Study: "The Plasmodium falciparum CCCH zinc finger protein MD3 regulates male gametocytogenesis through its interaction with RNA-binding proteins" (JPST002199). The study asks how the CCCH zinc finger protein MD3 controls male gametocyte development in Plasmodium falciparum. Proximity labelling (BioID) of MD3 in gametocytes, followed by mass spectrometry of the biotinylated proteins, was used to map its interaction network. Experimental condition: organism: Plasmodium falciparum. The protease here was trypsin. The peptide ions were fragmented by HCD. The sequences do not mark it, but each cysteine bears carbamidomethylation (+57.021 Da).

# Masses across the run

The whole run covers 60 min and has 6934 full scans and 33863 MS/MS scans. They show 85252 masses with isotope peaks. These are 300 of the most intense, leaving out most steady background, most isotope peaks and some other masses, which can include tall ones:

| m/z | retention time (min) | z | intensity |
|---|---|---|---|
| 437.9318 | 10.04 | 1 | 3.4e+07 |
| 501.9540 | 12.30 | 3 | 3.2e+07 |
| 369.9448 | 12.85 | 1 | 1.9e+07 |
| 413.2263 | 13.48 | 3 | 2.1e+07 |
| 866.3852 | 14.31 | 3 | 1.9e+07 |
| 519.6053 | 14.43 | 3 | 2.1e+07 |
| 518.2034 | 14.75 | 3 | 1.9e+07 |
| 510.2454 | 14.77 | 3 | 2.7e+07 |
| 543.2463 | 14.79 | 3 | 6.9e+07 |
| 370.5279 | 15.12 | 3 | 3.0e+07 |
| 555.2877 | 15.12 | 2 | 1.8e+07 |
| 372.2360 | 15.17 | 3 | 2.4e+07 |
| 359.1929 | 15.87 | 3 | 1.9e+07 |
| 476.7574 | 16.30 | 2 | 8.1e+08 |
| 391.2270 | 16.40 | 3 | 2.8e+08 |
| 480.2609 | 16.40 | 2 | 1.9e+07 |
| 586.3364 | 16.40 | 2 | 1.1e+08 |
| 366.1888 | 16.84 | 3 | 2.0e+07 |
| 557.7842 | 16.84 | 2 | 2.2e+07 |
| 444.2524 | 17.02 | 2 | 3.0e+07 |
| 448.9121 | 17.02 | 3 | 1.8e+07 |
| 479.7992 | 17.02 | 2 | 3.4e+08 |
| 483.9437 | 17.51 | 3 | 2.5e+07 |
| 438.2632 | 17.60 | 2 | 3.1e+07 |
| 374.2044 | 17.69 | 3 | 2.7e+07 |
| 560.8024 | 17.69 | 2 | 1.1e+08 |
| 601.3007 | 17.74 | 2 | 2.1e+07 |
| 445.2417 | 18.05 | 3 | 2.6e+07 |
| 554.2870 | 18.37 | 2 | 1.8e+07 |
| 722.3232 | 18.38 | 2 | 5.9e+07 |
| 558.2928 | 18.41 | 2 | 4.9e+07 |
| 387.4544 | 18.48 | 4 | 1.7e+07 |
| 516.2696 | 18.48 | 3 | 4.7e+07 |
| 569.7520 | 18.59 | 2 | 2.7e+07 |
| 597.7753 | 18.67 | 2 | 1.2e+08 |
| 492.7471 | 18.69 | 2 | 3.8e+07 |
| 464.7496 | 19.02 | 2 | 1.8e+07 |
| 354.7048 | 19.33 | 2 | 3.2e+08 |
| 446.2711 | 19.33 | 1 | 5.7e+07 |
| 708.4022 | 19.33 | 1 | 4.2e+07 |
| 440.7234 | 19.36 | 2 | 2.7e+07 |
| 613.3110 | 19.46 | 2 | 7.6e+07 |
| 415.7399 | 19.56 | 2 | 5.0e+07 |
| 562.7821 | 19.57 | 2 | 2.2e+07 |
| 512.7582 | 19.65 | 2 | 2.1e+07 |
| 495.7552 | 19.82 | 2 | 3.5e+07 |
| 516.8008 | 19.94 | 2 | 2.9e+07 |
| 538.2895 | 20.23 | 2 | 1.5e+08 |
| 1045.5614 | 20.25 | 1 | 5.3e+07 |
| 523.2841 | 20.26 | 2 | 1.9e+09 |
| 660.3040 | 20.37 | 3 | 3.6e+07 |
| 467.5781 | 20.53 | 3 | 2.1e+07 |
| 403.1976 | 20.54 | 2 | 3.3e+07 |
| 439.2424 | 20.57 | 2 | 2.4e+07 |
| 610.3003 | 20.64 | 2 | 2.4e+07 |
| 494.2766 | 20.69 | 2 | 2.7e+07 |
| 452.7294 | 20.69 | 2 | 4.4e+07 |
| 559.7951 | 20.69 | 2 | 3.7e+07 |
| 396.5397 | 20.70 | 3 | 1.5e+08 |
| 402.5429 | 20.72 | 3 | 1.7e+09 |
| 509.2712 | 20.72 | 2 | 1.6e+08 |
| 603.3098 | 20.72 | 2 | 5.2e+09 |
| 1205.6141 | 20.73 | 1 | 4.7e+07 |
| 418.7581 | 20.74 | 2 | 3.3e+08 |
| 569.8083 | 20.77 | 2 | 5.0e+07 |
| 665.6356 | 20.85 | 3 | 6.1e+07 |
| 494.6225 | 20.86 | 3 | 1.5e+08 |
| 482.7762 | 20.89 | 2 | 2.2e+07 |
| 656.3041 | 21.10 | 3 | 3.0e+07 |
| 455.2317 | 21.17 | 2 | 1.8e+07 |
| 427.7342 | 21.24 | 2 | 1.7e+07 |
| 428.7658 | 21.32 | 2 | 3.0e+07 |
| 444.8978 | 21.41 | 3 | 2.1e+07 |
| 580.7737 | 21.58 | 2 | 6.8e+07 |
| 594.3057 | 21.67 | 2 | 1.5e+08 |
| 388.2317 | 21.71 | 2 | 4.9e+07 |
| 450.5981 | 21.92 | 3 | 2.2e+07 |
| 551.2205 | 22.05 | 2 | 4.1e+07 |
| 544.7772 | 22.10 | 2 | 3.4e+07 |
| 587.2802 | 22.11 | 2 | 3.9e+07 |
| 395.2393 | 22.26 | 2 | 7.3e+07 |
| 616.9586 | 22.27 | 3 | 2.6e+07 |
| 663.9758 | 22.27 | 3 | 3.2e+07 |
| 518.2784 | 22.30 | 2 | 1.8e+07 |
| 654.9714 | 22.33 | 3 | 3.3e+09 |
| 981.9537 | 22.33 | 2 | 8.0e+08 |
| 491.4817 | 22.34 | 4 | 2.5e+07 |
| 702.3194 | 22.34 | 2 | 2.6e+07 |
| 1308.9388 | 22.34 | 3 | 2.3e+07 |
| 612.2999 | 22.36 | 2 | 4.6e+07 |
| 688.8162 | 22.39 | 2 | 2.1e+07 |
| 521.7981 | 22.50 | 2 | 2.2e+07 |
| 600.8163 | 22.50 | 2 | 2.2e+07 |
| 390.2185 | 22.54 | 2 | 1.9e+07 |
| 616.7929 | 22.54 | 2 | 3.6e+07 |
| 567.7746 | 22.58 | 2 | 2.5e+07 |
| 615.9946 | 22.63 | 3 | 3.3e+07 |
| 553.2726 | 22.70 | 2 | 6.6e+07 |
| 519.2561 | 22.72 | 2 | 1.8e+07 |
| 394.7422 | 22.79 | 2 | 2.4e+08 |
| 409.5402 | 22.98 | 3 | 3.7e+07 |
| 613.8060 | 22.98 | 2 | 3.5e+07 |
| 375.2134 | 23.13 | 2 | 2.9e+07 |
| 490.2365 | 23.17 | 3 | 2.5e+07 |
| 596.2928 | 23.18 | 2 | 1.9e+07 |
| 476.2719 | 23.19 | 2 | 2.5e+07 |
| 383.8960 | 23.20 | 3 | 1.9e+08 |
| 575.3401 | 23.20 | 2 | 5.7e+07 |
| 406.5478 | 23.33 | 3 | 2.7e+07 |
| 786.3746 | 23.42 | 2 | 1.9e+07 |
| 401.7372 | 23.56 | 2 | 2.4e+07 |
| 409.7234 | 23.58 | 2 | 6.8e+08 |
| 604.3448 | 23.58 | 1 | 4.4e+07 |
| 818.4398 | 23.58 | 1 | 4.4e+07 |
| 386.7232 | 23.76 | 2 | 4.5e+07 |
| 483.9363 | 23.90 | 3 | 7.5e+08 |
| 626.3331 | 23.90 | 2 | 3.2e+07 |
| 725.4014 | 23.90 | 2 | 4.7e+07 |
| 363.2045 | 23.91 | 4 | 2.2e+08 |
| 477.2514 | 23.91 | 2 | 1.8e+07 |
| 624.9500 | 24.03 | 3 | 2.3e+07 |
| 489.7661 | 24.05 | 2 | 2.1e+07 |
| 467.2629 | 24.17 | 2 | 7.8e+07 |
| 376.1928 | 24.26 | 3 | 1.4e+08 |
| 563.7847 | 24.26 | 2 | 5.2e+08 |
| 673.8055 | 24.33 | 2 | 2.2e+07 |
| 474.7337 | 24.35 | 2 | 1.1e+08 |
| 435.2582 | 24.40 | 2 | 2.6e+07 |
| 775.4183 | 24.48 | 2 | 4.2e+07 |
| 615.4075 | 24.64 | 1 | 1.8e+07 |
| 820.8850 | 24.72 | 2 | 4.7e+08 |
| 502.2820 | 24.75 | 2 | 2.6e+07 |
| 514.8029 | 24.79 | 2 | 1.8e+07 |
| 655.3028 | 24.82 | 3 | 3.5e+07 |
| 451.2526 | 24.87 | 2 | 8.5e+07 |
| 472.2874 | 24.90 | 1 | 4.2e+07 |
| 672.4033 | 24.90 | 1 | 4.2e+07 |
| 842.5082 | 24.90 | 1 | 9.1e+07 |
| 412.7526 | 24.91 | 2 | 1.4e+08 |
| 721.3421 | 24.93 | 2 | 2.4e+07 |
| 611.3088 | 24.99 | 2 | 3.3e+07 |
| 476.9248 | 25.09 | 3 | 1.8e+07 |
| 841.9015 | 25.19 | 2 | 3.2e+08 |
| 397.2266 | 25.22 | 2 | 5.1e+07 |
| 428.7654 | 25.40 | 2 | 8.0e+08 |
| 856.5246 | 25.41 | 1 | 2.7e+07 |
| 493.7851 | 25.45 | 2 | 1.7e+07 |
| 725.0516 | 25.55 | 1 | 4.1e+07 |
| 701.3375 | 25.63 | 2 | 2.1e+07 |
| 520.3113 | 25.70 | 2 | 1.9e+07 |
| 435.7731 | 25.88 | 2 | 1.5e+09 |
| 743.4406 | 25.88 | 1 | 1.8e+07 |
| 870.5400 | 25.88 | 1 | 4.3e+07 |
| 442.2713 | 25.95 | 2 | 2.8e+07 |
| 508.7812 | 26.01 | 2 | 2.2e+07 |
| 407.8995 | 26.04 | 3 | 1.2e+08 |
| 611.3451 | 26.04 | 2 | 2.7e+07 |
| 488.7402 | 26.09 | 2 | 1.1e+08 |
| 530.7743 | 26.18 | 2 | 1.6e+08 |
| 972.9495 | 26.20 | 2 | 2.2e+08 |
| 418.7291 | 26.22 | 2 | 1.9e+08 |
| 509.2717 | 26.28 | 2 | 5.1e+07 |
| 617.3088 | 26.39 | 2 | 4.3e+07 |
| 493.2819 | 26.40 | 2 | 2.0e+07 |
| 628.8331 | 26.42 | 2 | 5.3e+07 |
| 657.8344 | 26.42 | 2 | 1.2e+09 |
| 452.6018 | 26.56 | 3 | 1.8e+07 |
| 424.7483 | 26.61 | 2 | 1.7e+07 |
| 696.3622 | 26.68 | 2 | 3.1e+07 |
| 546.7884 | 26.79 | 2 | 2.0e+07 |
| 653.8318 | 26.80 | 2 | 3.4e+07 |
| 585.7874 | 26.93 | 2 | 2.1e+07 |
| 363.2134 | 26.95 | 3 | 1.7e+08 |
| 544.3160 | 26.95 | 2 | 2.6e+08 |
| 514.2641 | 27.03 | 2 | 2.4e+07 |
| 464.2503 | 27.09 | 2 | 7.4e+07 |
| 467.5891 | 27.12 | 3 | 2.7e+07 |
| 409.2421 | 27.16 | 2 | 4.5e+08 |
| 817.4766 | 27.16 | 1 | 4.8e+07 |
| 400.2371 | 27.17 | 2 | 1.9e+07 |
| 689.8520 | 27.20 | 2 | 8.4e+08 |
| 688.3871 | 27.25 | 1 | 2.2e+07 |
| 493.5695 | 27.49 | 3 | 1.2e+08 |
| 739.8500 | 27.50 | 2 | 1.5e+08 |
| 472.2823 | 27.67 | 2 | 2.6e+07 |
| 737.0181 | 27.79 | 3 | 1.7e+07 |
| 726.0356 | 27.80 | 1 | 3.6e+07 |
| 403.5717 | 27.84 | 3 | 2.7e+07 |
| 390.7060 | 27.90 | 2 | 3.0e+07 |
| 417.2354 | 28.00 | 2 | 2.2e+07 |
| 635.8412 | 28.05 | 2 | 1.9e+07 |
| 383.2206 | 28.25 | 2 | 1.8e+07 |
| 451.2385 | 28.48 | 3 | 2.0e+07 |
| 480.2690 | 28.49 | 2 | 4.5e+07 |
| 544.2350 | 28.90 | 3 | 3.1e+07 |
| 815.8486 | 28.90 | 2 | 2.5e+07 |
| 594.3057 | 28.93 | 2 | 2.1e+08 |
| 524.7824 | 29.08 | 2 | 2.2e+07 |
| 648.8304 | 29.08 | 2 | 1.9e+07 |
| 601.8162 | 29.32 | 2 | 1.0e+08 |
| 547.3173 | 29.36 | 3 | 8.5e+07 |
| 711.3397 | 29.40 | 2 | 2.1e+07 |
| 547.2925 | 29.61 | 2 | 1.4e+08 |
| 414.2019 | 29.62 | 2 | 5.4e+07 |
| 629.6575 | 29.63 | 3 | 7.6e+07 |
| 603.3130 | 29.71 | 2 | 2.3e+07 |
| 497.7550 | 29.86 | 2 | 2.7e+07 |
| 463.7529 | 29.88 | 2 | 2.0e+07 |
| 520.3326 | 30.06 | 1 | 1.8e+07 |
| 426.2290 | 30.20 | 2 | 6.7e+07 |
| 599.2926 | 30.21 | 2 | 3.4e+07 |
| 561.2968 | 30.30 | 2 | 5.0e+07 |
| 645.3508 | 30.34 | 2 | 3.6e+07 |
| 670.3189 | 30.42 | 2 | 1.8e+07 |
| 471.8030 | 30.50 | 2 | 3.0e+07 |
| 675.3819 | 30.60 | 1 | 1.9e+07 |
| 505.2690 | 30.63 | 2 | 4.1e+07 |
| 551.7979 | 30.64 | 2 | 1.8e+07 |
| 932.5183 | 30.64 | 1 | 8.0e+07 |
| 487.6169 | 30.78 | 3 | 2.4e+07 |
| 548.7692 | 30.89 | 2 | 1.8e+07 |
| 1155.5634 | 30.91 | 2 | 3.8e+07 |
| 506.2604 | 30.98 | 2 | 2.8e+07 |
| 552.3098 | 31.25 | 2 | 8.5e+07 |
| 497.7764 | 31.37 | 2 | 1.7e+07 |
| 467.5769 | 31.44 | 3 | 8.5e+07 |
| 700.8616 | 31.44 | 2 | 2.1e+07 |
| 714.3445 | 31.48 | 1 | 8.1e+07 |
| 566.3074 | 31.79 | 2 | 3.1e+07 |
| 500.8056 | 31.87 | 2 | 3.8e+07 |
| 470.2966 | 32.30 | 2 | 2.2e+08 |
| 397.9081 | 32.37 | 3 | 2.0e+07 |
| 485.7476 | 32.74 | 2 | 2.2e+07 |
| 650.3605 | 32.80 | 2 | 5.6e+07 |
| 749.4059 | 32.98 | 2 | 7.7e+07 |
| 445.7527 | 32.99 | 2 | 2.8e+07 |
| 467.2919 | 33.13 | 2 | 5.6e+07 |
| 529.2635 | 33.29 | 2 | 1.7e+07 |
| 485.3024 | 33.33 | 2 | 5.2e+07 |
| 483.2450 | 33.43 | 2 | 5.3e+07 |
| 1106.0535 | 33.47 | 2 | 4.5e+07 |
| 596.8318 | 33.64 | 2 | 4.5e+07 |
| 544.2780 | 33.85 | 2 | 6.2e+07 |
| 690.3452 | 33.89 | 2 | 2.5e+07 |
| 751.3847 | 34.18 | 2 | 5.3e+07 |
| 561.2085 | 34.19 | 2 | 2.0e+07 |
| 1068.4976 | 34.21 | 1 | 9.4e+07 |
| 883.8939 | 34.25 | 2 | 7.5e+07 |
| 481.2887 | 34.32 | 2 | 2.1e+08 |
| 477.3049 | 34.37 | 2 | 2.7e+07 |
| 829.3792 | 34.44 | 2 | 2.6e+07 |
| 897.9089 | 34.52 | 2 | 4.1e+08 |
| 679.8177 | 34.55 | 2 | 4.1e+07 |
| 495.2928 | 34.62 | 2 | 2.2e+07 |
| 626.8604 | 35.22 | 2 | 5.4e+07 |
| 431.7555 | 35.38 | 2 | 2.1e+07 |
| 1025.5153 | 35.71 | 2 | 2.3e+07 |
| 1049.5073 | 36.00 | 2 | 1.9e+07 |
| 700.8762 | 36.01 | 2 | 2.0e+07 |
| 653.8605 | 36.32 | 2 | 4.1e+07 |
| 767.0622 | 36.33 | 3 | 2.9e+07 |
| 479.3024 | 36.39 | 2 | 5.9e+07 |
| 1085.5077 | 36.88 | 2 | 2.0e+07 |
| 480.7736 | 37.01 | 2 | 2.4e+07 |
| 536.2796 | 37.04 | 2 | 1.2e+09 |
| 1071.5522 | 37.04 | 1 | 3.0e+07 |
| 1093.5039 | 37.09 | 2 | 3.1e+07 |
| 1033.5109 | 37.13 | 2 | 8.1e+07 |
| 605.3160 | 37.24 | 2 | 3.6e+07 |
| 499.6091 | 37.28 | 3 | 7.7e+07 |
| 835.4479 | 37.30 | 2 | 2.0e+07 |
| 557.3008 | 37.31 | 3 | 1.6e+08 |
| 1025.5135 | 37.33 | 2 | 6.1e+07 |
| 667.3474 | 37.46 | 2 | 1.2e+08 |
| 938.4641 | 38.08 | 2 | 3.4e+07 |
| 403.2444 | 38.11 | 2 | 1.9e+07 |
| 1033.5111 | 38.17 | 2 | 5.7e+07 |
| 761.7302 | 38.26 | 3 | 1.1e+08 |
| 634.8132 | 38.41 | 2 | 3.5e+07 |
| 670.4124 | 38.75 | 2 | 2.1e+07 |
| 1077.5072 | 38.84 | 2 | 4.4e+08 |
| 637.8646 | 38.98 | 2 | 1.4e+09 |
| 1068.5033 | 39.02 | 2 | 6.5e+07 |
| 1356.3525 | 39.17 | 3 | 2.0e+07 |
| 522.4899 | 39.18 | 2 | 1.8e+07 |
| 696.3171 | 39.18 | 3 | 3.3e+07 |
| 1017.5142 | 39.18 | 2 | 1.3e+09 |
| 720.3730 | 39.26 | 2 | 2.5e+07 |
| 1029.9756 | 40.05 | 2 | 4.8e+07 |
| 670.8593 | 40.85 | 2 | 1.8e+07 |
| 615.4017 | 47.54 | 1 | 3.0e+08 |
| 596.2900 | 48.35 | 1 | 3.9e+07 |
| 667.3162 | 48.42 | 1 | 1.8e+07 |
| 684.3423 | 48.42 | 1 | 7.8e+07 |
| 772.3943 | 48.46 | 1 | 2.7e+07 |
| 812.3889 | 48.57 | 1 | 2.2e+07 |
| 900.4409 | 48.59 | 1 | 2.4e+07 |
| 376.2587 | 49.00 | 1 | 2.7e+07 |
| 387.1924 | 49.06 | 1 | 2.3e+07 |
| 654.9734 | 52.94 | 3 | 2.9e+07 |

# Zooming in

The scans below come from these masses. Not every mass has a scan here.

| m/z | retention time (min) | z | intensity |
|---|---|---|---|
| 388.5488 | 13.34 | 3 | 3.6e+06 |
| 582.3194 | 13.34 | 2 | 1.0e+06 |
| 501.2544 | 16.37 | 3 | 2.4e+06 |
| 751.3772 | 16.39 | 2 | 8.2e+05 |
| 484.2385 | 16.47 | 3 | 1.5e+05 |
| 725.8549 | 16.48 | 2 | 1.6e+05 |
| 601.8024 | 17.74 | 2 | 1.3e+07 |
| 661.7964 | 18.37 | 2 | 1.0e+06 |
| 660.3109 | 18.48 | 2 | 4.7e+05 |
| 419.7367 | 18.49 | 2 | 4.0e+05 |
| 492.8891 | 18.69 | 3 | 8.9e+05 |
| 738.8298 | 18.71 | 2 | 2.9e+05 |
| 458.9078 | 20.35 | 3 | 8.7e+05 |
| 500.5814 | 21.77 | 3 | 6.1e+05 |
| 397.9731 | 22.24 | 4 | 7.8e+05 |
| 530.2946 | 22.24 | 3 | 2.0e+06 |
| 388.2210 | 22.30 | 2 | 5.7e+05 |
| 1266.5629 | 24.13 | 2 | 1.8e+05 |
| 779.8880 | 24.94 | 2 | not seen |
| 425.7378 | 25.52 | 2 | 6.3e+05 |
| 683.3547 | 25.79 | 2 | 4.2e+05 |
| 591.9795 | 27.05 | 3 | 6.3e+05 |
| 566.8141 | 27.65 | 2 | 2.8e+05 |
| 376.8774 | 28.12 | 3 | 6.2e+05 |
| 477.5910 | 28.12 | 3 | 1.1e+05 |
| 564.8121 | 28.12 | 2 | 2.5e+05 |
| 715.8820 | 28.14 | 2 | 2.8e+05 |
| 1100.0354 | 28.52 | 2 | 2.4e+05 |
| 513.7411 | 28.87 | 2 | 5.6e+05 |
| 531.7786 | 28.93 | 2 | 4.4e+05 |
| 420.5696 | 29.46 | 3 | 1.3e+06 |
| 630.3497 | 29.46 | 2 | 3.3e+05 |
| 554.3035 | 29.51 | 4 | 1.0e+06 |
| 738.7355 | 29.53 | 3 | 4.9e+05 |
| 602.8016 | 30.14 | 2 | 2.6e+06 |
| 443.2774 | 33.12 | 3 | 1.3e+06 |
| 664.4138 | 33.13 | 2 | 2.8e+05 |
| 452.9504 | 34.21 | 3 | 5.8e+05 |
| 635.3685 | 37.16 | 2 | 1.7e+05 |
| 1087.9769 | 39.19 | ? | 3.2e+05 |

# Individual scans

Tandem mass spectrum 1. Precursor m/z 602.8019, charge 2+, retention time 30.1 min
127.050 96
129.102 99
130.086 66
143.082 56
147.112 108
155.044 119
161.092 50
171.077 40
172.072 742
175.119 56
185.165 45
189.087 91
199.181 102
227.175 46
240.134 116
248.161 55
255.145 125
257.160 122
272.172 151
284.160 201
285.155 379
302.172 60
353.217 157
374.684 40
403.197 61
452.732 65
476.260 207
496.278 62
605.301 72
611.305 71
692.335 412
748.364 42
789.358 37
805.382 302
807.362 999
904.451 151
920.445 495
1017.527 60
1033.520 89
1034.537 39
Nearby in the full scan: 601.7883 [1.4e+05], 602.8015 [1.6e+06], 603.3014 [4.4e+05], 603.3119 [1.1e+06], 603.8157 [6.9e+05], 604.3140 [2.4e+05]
Fragment annotation:
175.119	y1 +R
272.172	y2 +P
476.260	y4 +GF
605.301	y5 +E
692.335	y6 +S
807.362	y7 +D
920.445	y8 +I
172.072	b2 +GN
285.155	b3 +L
255.145	y2-NH3
789.358	y7-H2O
155.044	b2-NH3
257.160	a3
199.181	internal LI-CO
227.175	internal LI
Call: GNLIDSEGFPR
Match probability: 99%

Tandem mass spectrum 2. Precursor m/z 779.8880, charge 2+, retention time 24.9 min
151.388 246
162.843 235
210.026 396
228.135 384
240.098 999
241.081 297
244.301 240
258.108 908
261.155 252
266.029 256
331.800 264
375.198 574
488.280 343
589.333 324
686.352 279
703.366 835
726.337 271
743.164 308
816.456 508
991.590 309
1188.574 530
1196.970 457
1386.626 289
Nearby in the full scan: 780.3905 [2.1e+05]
Fragment annotation:
261.155	y2 +NK
375.198	y3 +N
488.280	y4 +L
589.333	y5 +T
703.366	y6 +N
816.456	y7 +I
1188.574	y10 +NEE
258.108	b2 +EQ
686.352	y6-NH3
240.098	b2-H2O
241.081	b2-NH3
228.135	internal IN
Call: EQINEEINTLNNK
Match probability: 99%

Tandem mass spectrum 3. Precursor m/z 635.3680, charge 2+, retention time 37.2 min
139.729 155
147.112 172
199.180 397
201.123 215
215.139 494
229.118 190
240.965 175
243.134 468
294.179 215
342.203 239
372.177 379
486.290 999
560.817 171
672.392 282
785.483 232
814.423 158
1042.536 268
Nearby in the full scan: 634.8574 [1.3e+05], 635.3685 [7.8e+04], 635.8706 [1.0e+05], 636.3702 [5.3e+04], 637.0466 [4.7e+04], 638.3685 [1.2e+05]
Fragment annotation:
147.112	y1 +K
486.290	y4 +PLE
672.392	y6 +SV
785.483	y7 +L
243.134	b2 +IE
372.177	b3 +E
215.139	a2
201.123	internal LS
Call: IEELLSVPLEK
Match probability: 99%

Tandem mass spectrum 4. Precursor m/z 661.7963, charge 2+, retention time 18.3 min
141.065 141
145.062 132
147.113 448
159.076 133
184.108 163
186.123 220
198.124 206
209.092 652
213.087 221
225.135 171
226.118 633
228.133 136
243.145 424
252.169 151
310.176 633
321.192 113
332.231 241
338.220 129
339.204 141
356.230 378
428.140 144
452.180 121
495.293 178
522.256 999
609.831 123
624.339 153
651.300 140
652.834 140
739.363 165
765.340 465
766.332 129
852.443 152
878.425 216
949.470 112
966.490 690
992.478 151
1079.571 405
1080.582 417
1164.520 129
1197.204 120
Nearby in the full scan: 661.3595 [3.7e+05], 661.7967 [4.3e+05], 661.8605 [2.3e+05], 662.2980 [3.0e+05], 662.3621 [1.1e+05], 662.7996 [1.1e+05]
Fragment annotation:
147.113	y1 +K
310.176	y2 +Y
522.256	y4 +PD
651.300	y5 +E
765.340	y6 +N
878.425	y7 +L
1164.520	y10 +GDN
159.076	b2 +AS
141.065	b2-H2O
428.140	b5-NH3
Call: ASGDNLNEPDYK
Match probability: 99%
Looks chimeric with: NKINLDEYGKK (2+), giving b2 243.145, y3 332.231, b3 356.230, y4 495.293, y5 624.339, y6 739.363, y7 852.443, y8 966.490, y9 1079.571

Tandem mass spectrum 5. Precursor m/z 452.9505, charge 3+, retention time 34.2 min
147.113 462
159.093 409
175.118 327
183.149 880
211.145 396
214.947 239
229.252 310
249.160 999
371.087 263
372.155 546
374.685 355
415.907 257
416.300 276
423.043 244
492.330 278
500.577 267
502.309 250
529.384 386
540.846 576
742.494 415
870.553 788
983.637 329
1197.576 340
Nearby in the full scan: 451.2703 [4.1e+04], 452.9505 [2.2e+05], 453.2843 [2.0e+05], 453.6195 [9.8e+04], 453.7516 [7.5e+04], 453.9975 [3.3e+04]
Fragment annotation:
147.113	y1 +K
416.300	y3 +IR
529.384	y4 +L
742.494	y6 +NV
870.553	y7 +Q
983.637	y8 +L
540.846	y9²⁺ +P
249.160	a2
183.149	internal PL-CO
211.145	internal PL
Call: IYPLQNVLIRK
Match probability: 99%

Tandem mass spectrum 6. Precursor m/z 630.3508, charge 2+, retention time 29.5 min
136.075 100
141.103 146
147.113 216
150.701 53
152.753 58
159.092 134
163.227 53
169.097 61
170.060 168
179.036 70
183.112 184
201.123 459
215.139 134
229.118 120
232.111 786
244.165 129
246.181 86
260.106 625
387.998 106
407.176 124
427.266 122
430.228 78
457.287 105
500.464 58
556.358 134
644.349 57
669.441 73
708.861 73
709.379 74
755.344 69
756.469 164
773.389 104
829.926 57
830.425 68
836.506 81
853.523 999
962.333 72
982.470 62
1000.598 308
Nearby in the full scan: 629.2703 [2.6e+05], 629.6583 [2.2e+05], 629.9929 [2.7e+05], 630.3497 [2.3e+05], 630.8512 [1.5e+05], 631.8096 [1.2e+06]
Fragment annotation:
147.113	y1 +K
244.165	y2 +P
457.287	y4 +GR
556.358	y5 +V
669.441	y6 +I
756.469	y7 +S
853.523	y8 +P
427.266	y8²⁺
1000.598	y9 +F
260.106	b2 +CV
407.176	b3 +F
836.506	y8-NH3
232.111	a2
183.112	internal SI-H2O
201.123	internal SI
Call: CVFPSIVGRPK
Match probability: 99%

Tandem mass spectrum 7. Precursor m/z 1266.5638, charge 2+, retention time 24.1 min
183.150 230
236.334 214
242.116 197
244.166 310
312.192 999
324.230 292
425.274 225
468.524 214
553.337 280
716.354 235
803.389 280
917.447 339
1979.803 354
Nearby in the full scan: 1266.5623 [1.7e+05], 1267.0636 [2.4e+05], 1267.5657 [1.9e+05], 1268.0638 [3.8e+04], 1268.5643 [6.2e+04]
Fragment annotation:
244.166	y2 +PK
716.354	y6
803.389	y7 +S
917.447	y8 +N
1979.803	y17
312.192	b3 +TPI
425.274	b4 +I
553.337	b5 +Q
324.230	internal PII
Call: TPIIQSEMDNNDQENSTQNEPK
Match probability: 90%

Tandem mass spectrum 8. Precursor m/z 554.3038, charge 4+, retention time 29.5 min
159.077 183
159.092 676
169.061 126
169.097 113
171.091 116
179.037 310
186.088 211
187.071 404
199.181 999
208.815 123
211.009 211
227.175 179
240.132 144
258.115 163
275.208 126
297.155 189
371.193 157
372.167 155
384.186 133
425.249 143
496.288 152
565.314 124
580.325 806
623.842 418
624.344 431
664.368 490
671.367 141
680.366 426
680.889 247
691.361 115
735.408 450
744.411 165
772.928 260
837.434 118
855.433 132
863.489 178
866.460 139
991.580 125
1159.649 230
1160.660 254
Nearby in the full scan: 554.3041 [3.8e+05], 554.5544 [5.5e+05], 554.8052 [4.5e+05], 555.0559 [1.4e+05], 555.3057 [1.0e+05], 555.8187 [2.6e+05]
Fragment annotation:
275.208	y2 +KK
664.368	y5 +PYE
735.408	y6 +A
863.489	y7 +K
496.288	y8²⁺ +Q
1159.649	y10 +PA
580.325	y10²⁺
623.842	y11²⁺ +S
744.411	y13²⁺ +QL
772.928	y14²⁺ +G
227.175	b2 +LI
855.433	b8
671.367	y12-H2O²⁺
837.434	b8-H2O
199.181	a2
159.077	internal GE-CO
169.061	internal GE-H2O
169.097	internal PA
186.088	internal GQ
187.071	internal GE
297.155	internal PAQ
371.193	internal IGEA
372.167	internal WGQ
384.186	internal SPAQ
425.249	internal PAQK
159.092	imm W
624.344	y11²⁺+i
1160.660	y10+i
Call: LIGEAWGQLSPAQKAPYEKK
Match probability: 99%

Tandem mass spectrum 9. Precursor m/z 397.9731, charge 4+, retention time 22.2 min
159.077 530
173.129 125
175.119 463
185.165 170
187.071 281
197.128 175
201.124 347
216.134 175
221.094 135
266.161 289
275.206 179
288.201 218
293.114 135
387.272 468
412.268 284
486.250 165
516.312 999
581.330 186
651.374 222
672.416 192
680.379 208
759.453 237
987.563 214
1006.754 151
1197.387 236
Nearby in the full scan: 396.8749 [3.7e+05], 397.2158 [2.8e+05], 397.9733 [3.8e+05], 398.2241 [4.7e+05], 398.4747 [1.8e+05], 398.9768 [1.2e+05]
Fragment annotation:
275.206	y2 +KK
412.268	y3 +H
672.416	y5 +FL
759.453	y6 +S
987.563	y8 +DI
651.374	y11²⁺ +VSK
159.077	b2 +TG
Call: TGEVSKDISFLHKK
Match probability: 99%

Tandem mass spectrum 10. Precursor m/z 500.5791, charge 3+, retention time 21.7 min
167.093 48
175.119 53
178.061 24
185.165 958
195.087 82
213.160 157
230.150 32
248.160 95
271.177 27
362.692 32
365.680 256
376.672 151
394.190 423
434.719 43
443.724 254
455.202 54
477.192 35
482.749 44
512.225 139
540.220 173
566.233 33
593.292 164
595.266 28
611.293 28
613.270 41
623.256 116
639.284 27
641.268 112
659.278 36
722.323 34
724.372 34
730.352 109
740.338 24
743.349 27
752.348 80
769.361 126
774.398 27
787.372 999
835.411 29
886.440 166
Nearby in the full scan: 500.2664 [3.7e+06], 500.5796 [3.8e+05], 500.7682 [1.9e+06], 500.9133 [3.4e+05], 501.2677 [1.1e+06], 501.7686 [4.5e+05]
Fragment annotation: none made
Call: unassigned

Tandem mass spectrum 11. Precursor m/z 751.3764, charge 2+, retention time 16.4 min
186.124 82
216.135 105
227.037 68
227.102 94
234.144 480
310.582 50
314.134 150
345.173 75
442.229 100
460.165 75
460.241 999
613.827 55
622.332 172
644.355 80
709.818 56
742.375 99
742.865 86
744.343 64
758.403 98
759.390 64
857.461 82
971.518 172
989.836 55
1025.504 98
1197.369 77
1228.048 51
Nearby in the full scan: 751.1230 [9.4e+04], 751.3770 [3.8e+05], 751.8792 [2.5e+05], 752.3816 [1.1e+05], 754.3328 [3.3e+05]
Fragment annotation:
234.144	y2 +SK
460.241	y4 +PE
644.355	y6 +AL
758.403	y7 +N
857.461	y8 +V
971.518	y9 +N
622.332	y12²⁺ +SGK
744.343	b7
216.135	y2-H2O
345.173	y3-H2O
442.229	y4-H2O
613.827	y12-NH3²⁺
1025.504	b10-NH3
742.375	prec-H2O²⁺
742.865	prec-NH3²⁺
186.124	internal GK
227.102	internal PE
314.134	internal PES
Call: EESGKNVNALPESK
Match probability: 99%

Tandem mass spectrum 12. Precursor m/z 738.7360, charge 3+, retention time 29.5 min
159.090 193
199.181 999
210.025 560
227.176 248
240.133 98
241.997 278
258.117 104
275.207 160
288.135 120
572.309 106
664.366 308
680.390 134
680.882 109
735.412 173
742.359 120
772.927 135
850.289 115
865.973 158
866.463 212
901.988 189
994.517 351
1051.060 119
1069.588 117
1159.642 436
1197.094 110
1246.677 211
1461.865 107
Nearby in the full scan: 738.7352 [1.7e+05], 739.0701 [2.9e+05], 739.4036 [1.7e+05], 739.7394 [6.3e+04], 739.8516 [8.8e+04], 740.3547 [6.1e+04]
Same neutral mass as scan 8, in a different charge state and at about the same time. The peaks in common include that scan's b2, y2, y5, y6, y10 and y14²⁺.
Fragment annotation:
275.207	y2 +KK
664.366	y5 +PYE
735.412	y6 +A
1159.642	y10
1246.677	y11 +S
680.390	y12²⁺ +L
772.927	y14²⁺ +GQ
865.973	y15²⁺ +W
994.517	y18²⁺ +GEA
1051.060	y19²⁺ +I
227.176	b2 +LI
199.181	a2
159.090	imm W
Call: LIGEAWGQLSPAQKAPYEKK
Match probability: 99%

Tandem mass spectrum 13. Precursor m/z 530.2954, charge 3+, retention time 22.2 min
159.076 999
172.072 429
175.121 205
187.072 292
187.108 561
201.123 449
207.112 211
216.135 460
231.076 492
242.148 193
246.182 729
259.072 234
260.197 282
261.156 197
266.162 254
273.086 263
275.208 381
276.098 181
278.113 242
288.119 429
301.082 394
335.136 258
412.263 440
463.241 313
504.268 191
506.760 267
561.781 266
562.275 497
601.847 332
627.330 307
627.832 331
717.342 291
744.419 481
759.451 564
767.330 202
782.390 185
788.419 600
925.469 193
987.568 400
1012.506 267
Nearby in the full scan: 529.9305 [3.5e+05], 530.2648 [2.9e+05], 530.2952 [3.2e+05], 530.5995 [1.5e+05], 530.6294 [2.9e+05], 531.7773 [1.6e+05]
Same neutral mass as scan 9, in a different charge state and at about the same time. Recurring here: that scan's b2, y2, y3, y6 and y8.
Fragment annotation:
275.208	y2 +KK
412.263	y3 +H
759.451	y6 +SFL
987.568	y8 +DI
601.847	y10²⁺ +SK
744.419	y13²⁺ +GEV
159.076	b2 +TG
288.119	b3 +E
717.342	b7
Call: TGEVSKDISFLHKK
Match probability: 99%
Looks chimeric with: NGYLQSHGNLEEVK (3+), giving b2 172.072, y2 246.182, b3 335.136, y4 504.268, y7 788.419, y8 925.469, y9 1012.506

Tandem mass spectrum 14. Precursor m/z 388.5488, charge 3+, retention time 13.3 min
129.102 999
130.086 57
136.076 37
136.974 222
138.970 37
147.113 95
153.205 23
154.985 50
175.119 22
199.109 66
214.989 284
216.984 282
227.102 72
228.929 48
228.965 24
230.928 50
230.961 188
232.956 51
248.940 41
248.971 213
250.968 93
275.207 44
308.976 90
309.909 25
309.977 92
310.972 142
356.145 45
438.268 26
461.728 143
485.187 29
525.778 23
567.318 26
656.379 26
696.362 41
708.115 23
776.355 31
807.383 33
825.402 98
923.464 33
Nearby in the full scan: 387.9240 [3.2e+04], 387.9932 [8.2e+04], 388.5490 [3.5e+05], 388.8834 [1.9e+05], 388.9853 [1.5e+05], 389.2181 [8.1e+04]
Fragment annotation:
147.113	y1 +K
275.207	y2 +K
438.268	y3 +Y
567.318	y4 +E
696.362	y5 +E
825.402	y6 +E
461.728	y7²⁺ +P
525.778	y8²⁺ +K
129.102	y1-H2O
130.086	y1-NH3
807.383	y6-H2O
136.076	imm Y
Call: IKPEEEYKK
Match probability: 99%

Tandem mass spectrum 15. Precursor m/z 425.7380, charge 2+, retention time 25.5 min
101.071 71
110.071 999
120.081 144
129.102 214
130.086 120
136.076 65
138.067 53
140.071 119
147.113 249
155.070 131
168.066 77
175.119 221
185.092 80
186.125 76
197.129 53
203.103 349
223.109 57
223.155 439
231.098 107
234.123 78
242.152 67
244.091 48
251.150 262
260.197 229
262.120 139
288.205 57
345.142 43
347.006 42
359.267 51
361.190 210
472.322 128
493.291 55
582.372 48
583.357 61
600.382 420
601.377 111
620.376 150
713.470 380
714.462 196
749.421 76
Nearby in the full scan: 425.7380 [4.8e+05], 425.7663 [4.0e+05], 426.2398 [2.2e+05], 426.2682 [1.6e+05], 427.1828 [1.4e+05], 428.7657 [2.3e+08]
Fragment annotation:
147.113	y1 +K
260.197	y2 +L
359.267	y3 +V
620.376	y5 +NF
749.421	y6 +E
231.098	b2 +TE
345.142	b3 +N
129.102	y1-H2O
130.086	y1-NH3
203.103	a2
361.190	internal NFV
120.081	imm F
Call: TENFVLK
Match probability: 99%

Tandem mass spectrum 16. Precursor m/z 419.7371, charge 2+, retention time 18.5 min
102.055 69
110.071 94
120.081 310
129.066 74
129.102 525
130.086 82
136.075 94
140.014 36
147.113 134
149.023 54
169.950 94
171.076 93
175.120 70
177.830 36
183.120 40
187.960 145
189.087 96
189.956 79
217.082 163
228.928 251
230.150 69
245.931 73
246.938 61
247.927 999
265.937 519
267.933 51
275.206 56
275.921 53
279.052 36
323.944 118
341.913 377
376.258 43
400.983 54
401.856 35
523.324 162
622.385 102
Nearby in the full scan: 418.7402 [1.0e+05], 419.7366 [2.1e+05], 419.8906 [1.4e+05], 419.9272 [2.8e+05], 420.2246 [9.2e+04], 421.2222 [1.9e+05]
Fragment annotation:
147.113	y1 +K
275.206	y2 +K
376.258	y3 +T
523.324	y4 +F
622.385	y5 +V
217.082	b2 +TD
129.102	y1-H2O
130.086	y1-NH3
189.087	a2
120.081	imm F
Call: TDVFTKK
Match probability: 99%

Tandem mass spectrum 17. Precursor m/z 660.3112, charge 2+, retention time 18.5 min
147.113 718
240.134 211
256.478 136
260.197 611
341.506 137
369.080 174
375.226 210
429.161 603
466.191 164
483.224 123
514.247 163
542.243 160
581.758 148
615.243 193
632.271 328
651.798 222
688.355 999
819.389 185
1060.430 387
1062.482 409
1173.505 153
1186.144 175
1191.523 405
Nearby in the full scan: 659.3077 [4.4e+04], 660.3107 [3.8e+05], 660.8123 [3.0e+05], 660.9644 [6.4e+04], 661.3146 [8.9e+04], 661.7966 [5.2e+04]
Fragment annotation:
147.113	y1 +K
260.197	y2 +L
375.226	y3 +D
688.355	y6 +PSE
819.389	y7 +M
1062.482	y9 +NE
1191.523	y10 +E
632.271	b5
1060.430	b9
1173.505	b10 +L
240.134	b2-H2O
483.224	b4-H2O
615.243	b5-NH3
651.798	prec-NH3²⁺
429.161	internal PSED
542.243	internal PSEDL
Call: KENEMPSEDLK
Match probability: 99%

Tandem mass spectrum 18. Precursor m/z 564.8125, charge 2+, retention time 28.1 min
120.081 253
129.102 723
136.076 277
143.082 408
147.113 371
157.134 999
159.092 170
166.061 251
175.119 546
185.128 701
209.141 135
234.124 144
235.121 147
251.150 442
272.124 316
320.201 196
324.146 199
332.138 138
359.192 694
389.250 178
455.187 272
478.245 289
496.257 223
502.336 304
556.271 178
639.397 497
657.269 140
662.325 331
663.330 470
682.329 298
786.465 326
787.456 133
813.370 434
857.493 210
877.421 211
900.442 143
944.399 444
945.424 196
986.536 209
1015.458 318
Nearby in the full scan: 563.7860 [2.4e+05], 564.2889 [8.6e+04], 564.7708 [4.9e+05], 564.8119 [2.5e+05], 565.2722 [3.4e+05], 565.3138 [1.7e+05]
Fragment annotation:
175.119	y1 +R
389.250	y3 +LT
502.336	y4 +I
639.397	y5 +H
320.201	y5²⁺
786.465	y6 +F
857.493	y7 +A
986.536	y8 +E
143.082	b2 +AA
272.124	b3 +E
120.081	imm F
Call: AAEAFHILTR
Match probability: 99%

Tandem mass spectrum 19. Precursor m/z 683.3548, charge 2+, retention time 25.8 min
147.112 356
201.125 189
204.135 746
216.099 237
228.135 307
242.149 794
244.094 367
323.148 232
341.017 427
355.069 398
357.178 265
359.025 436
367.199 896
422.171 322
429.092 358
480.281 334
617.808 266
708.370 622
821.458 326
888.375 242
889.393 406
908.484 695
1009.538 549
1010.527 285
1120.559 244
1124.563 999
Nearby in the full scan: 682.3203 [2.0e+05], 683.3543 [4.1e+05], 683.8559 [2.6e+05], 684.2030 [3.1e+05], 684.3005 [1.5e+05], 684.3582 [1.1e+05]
Fragment annotation:
147.112	y1 +K
204.135	y2 +G
367.199	y3 +Y
480.281	y4 +I
708.370	y6 +NN
821.458	y7 +L
908.484	y8 +S
1009.538	y9 +T
1124.563	y10 +D
242.149	b2 +IQ
357.178	b3 +D
617.808	y11-H2O²⁺
201.125	internal SL
216.099	internal QD-CO
228.135	internal LN
244.094	internal QD
Call: IQDTSLNNIYGK
Match probability: 99%

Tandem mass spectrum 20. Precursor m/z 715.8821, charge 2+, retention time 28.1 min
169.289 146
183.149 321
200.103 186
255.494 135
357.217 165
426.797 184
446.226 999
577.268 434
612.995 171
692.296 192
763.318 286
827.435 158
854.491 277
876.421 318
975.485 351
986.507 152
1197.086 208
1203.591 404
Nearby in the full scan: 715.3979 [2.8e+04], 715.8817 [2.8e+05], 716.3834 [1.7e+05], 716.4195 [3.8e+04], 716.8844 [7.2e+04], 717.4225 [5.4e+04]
Fragment annotation:
446.226	y4
577.268	y5 +M
692.296	y6 +D
763.318	y7 +A
876.421	y8 +L
975.485	y9 +V
1203.591	y11 +EV
357.217	b3 +KVE
854.491	b8
Call: KVEVVLADMPSDK
Match probability: 99%

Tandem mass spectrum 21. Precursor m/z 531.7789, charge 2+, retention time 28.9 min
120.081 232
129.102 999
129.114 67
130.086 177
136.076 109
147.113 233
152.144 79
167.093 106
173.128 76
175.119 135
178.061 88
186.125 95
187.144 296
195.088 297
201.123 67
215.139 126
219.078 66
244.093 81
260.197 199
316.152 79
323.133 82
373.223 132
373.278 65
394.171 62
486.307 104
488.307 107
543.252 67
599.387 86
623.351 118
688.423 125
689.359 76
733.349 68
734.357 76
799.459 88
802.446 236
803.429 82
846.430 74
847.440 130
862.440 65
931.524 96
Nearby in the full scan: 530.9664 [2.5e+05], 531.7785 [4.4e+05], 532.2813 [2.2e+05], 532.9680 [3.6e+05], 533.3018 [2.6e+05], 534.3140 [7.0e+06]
Fragment annotation:
147.113	y1 +K
260.197	y2 +L
373.278	y3 +I
488.307	y4 +D
688.423	y6 +TV
129.102	y1-H2O
130.086	y1-NH3
799.459	y7-NH3
219.078	a2
316.152	internal TVD
Call: MDQTVDILK
Match probability: 99%

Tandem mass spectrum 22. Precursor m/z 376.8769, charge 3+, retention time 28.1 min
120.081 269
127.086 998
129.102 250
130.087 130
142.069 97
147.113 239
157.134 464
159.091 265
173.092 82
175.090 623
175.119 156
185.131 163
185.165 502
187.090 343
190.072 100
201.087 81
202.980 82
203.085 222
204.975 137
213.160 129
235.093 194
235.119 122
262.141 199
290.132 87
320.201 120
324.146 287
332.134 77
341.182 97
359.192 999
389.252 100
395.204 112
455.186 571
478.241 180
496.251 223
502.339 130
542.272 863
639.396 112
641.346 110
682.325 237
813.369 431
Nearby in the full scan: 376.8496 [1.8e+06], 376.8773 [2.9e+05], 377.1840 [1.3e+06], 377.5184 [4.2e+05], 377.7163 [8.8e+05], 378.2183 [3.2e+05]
Same neutral mass as scan 18, in a different charge state and at about the same time. Shared peaks include scan 18's y1, y3, y4, y5 and y5²⁺.
Fragment annotation:
175.119	y1 +R
389.252	y3 +LT
502.339	y4 +I
639.396	y5 +H
320.201	y5²⁺
120.081	imm F
Call: AAEAFHILTR
Match probability: 90%

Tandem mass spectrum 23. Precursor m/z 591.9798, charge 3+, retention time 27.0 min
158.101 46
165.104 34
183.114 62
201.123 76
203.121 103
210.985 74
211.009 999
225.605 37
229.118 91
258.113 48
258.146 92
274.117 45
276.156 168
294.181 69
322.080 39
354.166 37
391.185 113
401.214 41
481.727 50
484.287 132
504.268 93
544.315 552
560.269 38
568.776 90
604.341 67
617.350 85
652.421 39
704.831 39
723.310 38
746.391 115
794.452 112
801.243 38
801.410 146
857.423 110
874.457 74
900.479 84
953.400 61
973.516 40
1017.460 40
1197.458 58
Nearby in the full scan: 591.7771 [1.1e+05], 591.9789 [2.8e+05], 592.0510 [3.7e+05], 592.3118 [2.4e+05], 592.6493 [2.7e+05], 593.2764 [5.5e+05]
Fragment annotation:
276.156	y2 +EK
391.185	y3 +D
504.268	y4 +I
617.350	y5 +I
746.391	y6 +E
874.457	y7 +Q
973.516	y8 +V
801.410	b7
401.214	b7²⁺
900.479	b8 +V
258.146	y2-H2O
857.423	y7-NH3
Call: KKNVDSEVQEIIDEK
Match probability: 99%

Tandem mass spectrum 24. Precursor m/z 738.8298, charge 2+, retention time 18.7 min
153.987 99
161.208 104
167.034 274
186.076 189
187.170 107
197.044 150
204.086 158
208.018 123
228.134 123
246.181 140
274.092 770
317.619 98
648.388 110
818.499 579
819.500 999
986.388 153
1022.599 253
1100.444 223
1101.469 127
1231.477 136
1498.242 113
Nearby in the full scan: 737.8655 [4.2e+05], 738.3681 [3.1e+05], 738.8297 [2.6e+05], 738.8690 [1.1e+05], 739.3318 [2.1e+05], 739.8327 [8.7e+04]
Fragment annotation:
246.181	y2 +VK
228.134	b3 +GGI
986.388	b9
1100.444	b10 +N
1231.477	b11 +M
Call: GGIYDHNNDNMVK
Match probability: 90%

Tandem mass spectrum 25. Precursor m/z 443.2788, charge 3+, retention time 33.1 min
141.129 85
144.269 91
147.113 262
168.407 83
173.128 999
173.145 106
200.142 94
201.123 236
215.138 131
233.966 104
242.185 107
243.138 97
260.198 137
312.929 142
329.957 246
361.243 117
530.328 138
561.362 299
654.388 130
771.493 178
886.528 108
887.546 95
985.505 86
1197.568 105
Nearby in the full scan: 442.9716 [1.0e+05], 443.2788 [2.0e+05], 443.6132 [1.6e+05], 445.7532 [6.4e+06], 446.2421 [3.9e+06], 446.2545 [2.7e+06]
Fragment annotation:
147.113	y1 +K
260.198	y2 +I
361.243	y3 +T
561.362	y5 +SL
771.493	y7 +PI
886.528	y8 +D
201.123	b2 +TV
654.388	b6
242.185	y2-H2O
173.128	a2
215.138	internal LT
Call: TVIKDPISLTIK
Match probability: 99%

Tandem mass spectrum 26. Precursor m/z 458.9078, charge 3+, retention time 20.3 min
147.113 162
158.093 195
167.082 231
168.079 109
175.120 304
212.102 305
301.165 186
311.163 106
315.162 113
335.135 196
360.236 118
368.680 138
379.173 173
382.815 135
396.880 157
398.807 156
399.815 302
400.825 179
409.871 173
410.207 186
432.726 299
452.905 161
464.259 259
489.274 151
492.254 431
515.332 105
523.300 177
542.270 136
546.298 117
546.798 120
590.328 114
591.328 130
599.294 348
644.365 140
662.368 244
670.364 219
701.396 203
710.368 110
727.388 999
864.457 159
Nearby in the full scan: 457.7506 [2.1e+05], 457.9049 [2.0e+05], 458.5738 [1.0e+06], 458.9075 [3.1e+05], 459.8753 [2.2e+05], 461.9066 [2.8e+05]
Fragment annotation:
147.113	y1 +K
360.236	y3 +GR
523.300	y4 +Y
670.364	y5 +F
727.388	y6 +G
864.457	y7 +H
432.726	y7²⁺
489.274	y8²⁺ +L
546.298	y9²⁺ +N
396.880	y10³⁺ +P
710.368	y6-NH3
168.079	b2-H2O
379.173	b4-H2O
492.254	b5-H2O
315.162	b6-H2O²⁺
158.093	a2
452.905	prec-NH3³⁺
212.102	internal PN
546.798	y9²⁺+i
Call: QGPNLHGFYGRK as its M+1 isotope
Match probability: 99%

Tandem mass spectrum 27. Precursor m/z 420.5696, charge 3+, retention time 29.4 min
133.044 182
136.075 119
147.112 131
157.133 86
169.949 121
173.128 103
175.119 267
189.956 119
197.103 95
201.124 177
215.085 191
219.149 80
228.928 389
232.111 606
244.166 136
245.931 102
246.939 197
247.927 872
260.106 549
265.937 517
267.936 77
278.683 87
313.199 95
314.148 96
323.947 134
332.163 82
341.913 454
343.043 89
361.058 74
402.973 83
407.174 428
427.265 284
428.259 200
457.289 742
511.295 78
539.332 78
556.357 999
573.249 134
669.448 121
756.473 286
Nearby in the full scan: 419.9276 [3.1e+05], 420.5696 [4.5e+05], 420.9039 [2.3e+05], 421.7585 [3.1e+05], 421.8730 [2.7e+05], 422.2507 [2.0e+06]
Same neutral mass as scan 6, at another charge and at about the same time. Recurring here: scan 6's b3, y1, y2, y4, y5, y6, y7 and y8²⁺.
Fragment annotation:
147.112	y1 +K
244.166	y2 +P
457.289	y4 +GR
556.357	y5 +V
278.683	y5²⁺
669.448	y6 +I
756.473	y7 +S
427.265	y8²⁺ +P
260.106	b2 +CV
407.174	b3 +F
539.332	y5-NH3
573.249	b5-H2O
133.044	a1
232.111	a2
173.128	internal SI-CO
201.124	internal SI
313.199	internal VGR
314.148	internal FPS-H2O
332.163	internal FPS
Call: CVFPSIVGRPK
Match probability: 99%

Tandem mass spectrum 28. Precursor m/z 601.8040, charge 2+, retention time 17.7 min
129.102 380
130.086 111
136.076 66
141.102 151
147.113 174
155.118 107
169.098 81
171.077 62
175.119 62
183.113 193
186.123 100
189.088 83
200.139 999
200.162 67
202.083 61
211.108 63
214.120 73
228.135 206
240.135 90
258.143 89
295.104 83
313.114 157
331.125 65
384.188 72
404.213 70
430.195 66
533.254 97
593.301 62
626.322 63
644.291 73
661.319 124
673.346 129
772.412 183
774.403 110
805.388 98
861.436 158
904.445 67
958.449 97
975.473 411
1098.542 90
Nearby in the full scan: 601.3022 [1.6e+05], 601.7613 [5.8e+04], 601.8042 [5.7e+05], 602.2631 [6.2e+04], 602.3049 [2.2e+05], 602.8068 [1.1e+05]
Fragment annotation:
147.113	y1 +K
404.213	y3 +QE
533.254	y4 +E
661.319	y5 +Q
774.403	y6 +L
861.436	y7 +S
975.473	y8 +N
228.135	b2 +NI
129.102	y1-H2O
130.086	y1-NH3
258.143	y2-H2O
644.291	y5-NH3
958.449	y8-NH3
211.108	b2-NH3
200.139	a2
593.301	prec-NH3²⁺
202.083	internal NS
Call: NINSLQEQEK
Match probability: 99%

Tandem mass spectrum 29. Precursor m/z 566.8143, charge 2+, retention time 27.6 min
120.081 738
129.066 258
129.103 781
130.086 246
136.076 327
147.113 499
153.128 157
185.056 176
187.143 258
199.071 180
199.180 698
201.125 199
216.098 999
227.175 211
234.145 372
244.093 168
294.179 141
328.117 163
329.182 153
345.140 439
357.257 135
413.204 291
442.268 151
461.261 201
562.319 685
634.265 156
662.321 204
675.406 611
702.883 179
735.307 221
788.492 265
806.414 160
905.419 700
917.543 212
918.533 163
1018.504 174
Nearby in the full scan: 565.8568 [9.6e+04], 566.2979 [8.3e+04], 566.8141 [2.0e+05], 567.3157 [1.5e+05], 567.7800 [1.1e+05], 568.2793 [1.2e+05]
Fragment annotation:
147.113	y1 +K
234.145	y2 +S
562.319	y5 +TNL
675.406	y6 +I
788.492	y7 +L
917.543	y8 +E
216.098	b2 +TN
345.140	b3 +E
129.103	y1-H2O
130.086	y1-NH3
199.071	b2-NH3
328.117	b3-NH3
199.180	internal LI-CO
201.125	internal LS
227.175	internal LI
244.093	internal NE
329.182	internal ITN
442.268	internal LITN
Call: TNELITNLSK
Match probability: 99%

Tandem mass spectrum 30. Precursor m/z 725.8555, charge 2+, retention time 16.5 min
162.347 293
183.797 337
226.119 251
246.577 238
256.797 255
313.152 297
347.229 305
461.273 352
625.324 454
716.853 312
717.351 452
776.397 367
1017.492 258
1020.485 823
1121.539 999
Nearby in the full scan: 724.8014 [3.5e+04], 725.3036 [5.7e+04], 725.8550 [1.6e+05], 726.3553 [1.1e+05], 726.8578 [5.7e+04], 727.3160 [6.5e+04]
Fragment annotation:
347.229	y3 +SLK
461.273	y4 +N
1020.485	y9
1121.539	y10 +T
625.324	y11²⁺ +K
313.152	b3-NH3
716.853	prec-H2O²⁺
717.351	prec-NH3²⁺
Call: SNKTDETDVNSLK
Match probability: 90%

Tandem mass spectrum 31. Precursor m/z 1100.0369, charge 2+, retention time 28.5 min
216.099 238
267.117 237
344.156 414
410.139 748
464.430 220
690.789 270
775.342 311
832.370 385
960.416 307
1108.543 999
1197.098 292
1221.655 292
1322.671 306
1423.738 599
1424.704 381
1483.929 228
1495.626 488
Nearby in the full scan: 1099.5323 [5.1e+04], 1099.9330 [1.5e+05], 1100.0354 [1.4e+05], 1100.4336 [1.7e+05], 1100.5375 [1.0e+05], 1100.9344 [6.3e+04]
Fragment annotation:
1108.543	y11
1221.655	y12 +I
1322.671	y13 +T
1423.738	y14 +T
216.099	b2 +TN
344.156	b3 +Q
775.342	b7
960.416	b9-NH3
Call: TNQMSNVTTIGTSNLAESTTK as its M+1 isotope
Match probability: 90%

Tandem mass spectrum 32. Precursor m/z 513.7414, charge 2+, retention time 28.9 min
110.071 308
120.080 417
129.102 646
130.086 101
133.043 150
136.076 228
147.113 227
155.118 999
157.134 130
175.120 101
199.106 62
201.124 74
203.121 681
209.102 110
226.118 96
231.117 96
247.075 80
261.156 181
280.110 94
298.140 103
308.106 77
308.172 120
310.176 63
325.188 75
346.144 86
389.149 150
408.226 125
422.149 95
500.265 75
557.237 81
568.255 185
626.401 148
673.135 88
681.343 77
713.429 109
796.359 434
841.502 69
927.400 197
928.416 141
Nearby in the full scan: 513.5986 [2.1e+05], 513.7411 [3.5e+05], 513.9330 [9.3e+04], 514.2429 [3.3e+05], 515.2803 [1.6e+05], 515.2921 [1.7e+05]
Fragment annotation:
147.113	y1 +K
261.156	y2 +N
408.226	y3 +F
568.255	y4 +C
681.343	y5 +I
796.359	y6 +D
927.400	y7 +M
231.117	b2 +VM
346.144	b3 +D
129.102	y1-H2O
130.086	y1-NH3
203.121	a2
389.149	internal DIC
422.149	internal CFN
120.080	imm F
133.043	imm C(cam)
Call: VMDICFNK
Match probability: 99%

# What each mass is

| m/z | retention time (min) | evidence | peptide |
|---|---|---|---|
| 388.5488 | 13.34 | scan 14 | IKPEEEYKK |
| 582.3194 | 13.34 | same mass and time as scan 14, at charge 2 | IKPEEEYKK |
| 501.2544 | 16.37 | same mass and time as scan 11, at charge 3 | EESGKNVNALPESK |
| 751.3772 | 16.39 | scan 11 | EESGKNVNALPESK |
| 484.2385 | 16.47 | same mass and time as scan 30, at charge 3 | SNKTDETDVNSLK |
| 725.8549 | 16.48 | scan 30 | SNKTDETDVNSLK |
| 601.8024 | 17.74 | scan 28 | NINSLQEQEK |
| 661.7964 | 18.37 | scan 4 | ASGDNLNEPDYK |
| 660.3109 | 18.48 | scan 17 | KENEMPSEDLK |
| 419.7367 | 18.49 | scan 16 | TDVFTKK |
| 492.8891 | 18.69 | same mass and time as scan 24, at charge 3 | GGIYDHNNDNMVK |
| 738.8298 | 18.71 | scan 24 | GGIYDHNNDNMVK |
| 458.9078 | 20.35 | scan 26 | QGPNLHGFYGRK as its M+1 isotope |
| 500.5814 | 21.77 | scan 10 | no label |
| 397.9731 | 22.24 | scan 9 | TGEVSKDISFLHKK |
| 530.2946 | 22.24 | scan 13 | TGEVSKDISFLHKK |
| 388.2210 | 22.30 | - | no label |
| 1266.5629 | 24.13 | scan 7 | TPIIQSEMDNNDQENSTQNEPK |
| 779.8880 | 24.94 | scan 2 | EQINEEINTLNNK |
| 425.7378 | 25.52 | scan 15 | TENFVLK |
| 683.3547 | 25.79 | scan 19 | IQDTSLNNIYGK |
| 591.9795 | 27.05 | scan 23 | KKNVDSEVQEIIDEK |
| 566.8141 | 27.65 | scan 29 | TNELITNLSK |
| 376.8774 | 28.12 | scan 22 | AAEAFHILTR |
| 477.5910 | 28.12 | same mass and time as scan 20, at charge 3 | KVEVVLADMPSDK |
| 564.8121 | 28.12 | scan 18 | AAEAFHILTR |
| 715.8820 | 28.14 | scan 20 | KVEVVLADMPSDK |
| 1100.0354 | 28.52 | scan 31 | TNQMSNVTTIGTSNLAESTTK as its M+1 isotope |
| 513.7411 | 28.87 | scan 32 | VMDICFNK |
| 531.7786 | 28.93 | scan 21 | MDQTVDILK |
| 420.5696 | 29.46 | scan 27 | CVFPSIVGRPK |
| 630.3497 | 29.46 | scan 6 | CVFPSIVGRPK |
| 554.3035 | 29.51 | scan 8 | LIGEAWGQLSPAQKAPYEKK |
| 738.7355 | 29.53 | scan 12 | LIGEAWGQLSPAQKAPYEKK |
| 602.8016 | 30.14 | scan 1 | GNLIDSEGFPR |
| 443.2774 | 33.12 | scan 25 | TVIKDPISLTIK |
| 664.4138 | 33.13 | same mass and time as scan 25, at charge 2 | TVIKDPISLTIK |
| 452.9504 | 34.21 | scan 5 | IYPLQNVLIRK |
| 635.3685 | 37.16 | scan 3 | IEELLSVPLEK |
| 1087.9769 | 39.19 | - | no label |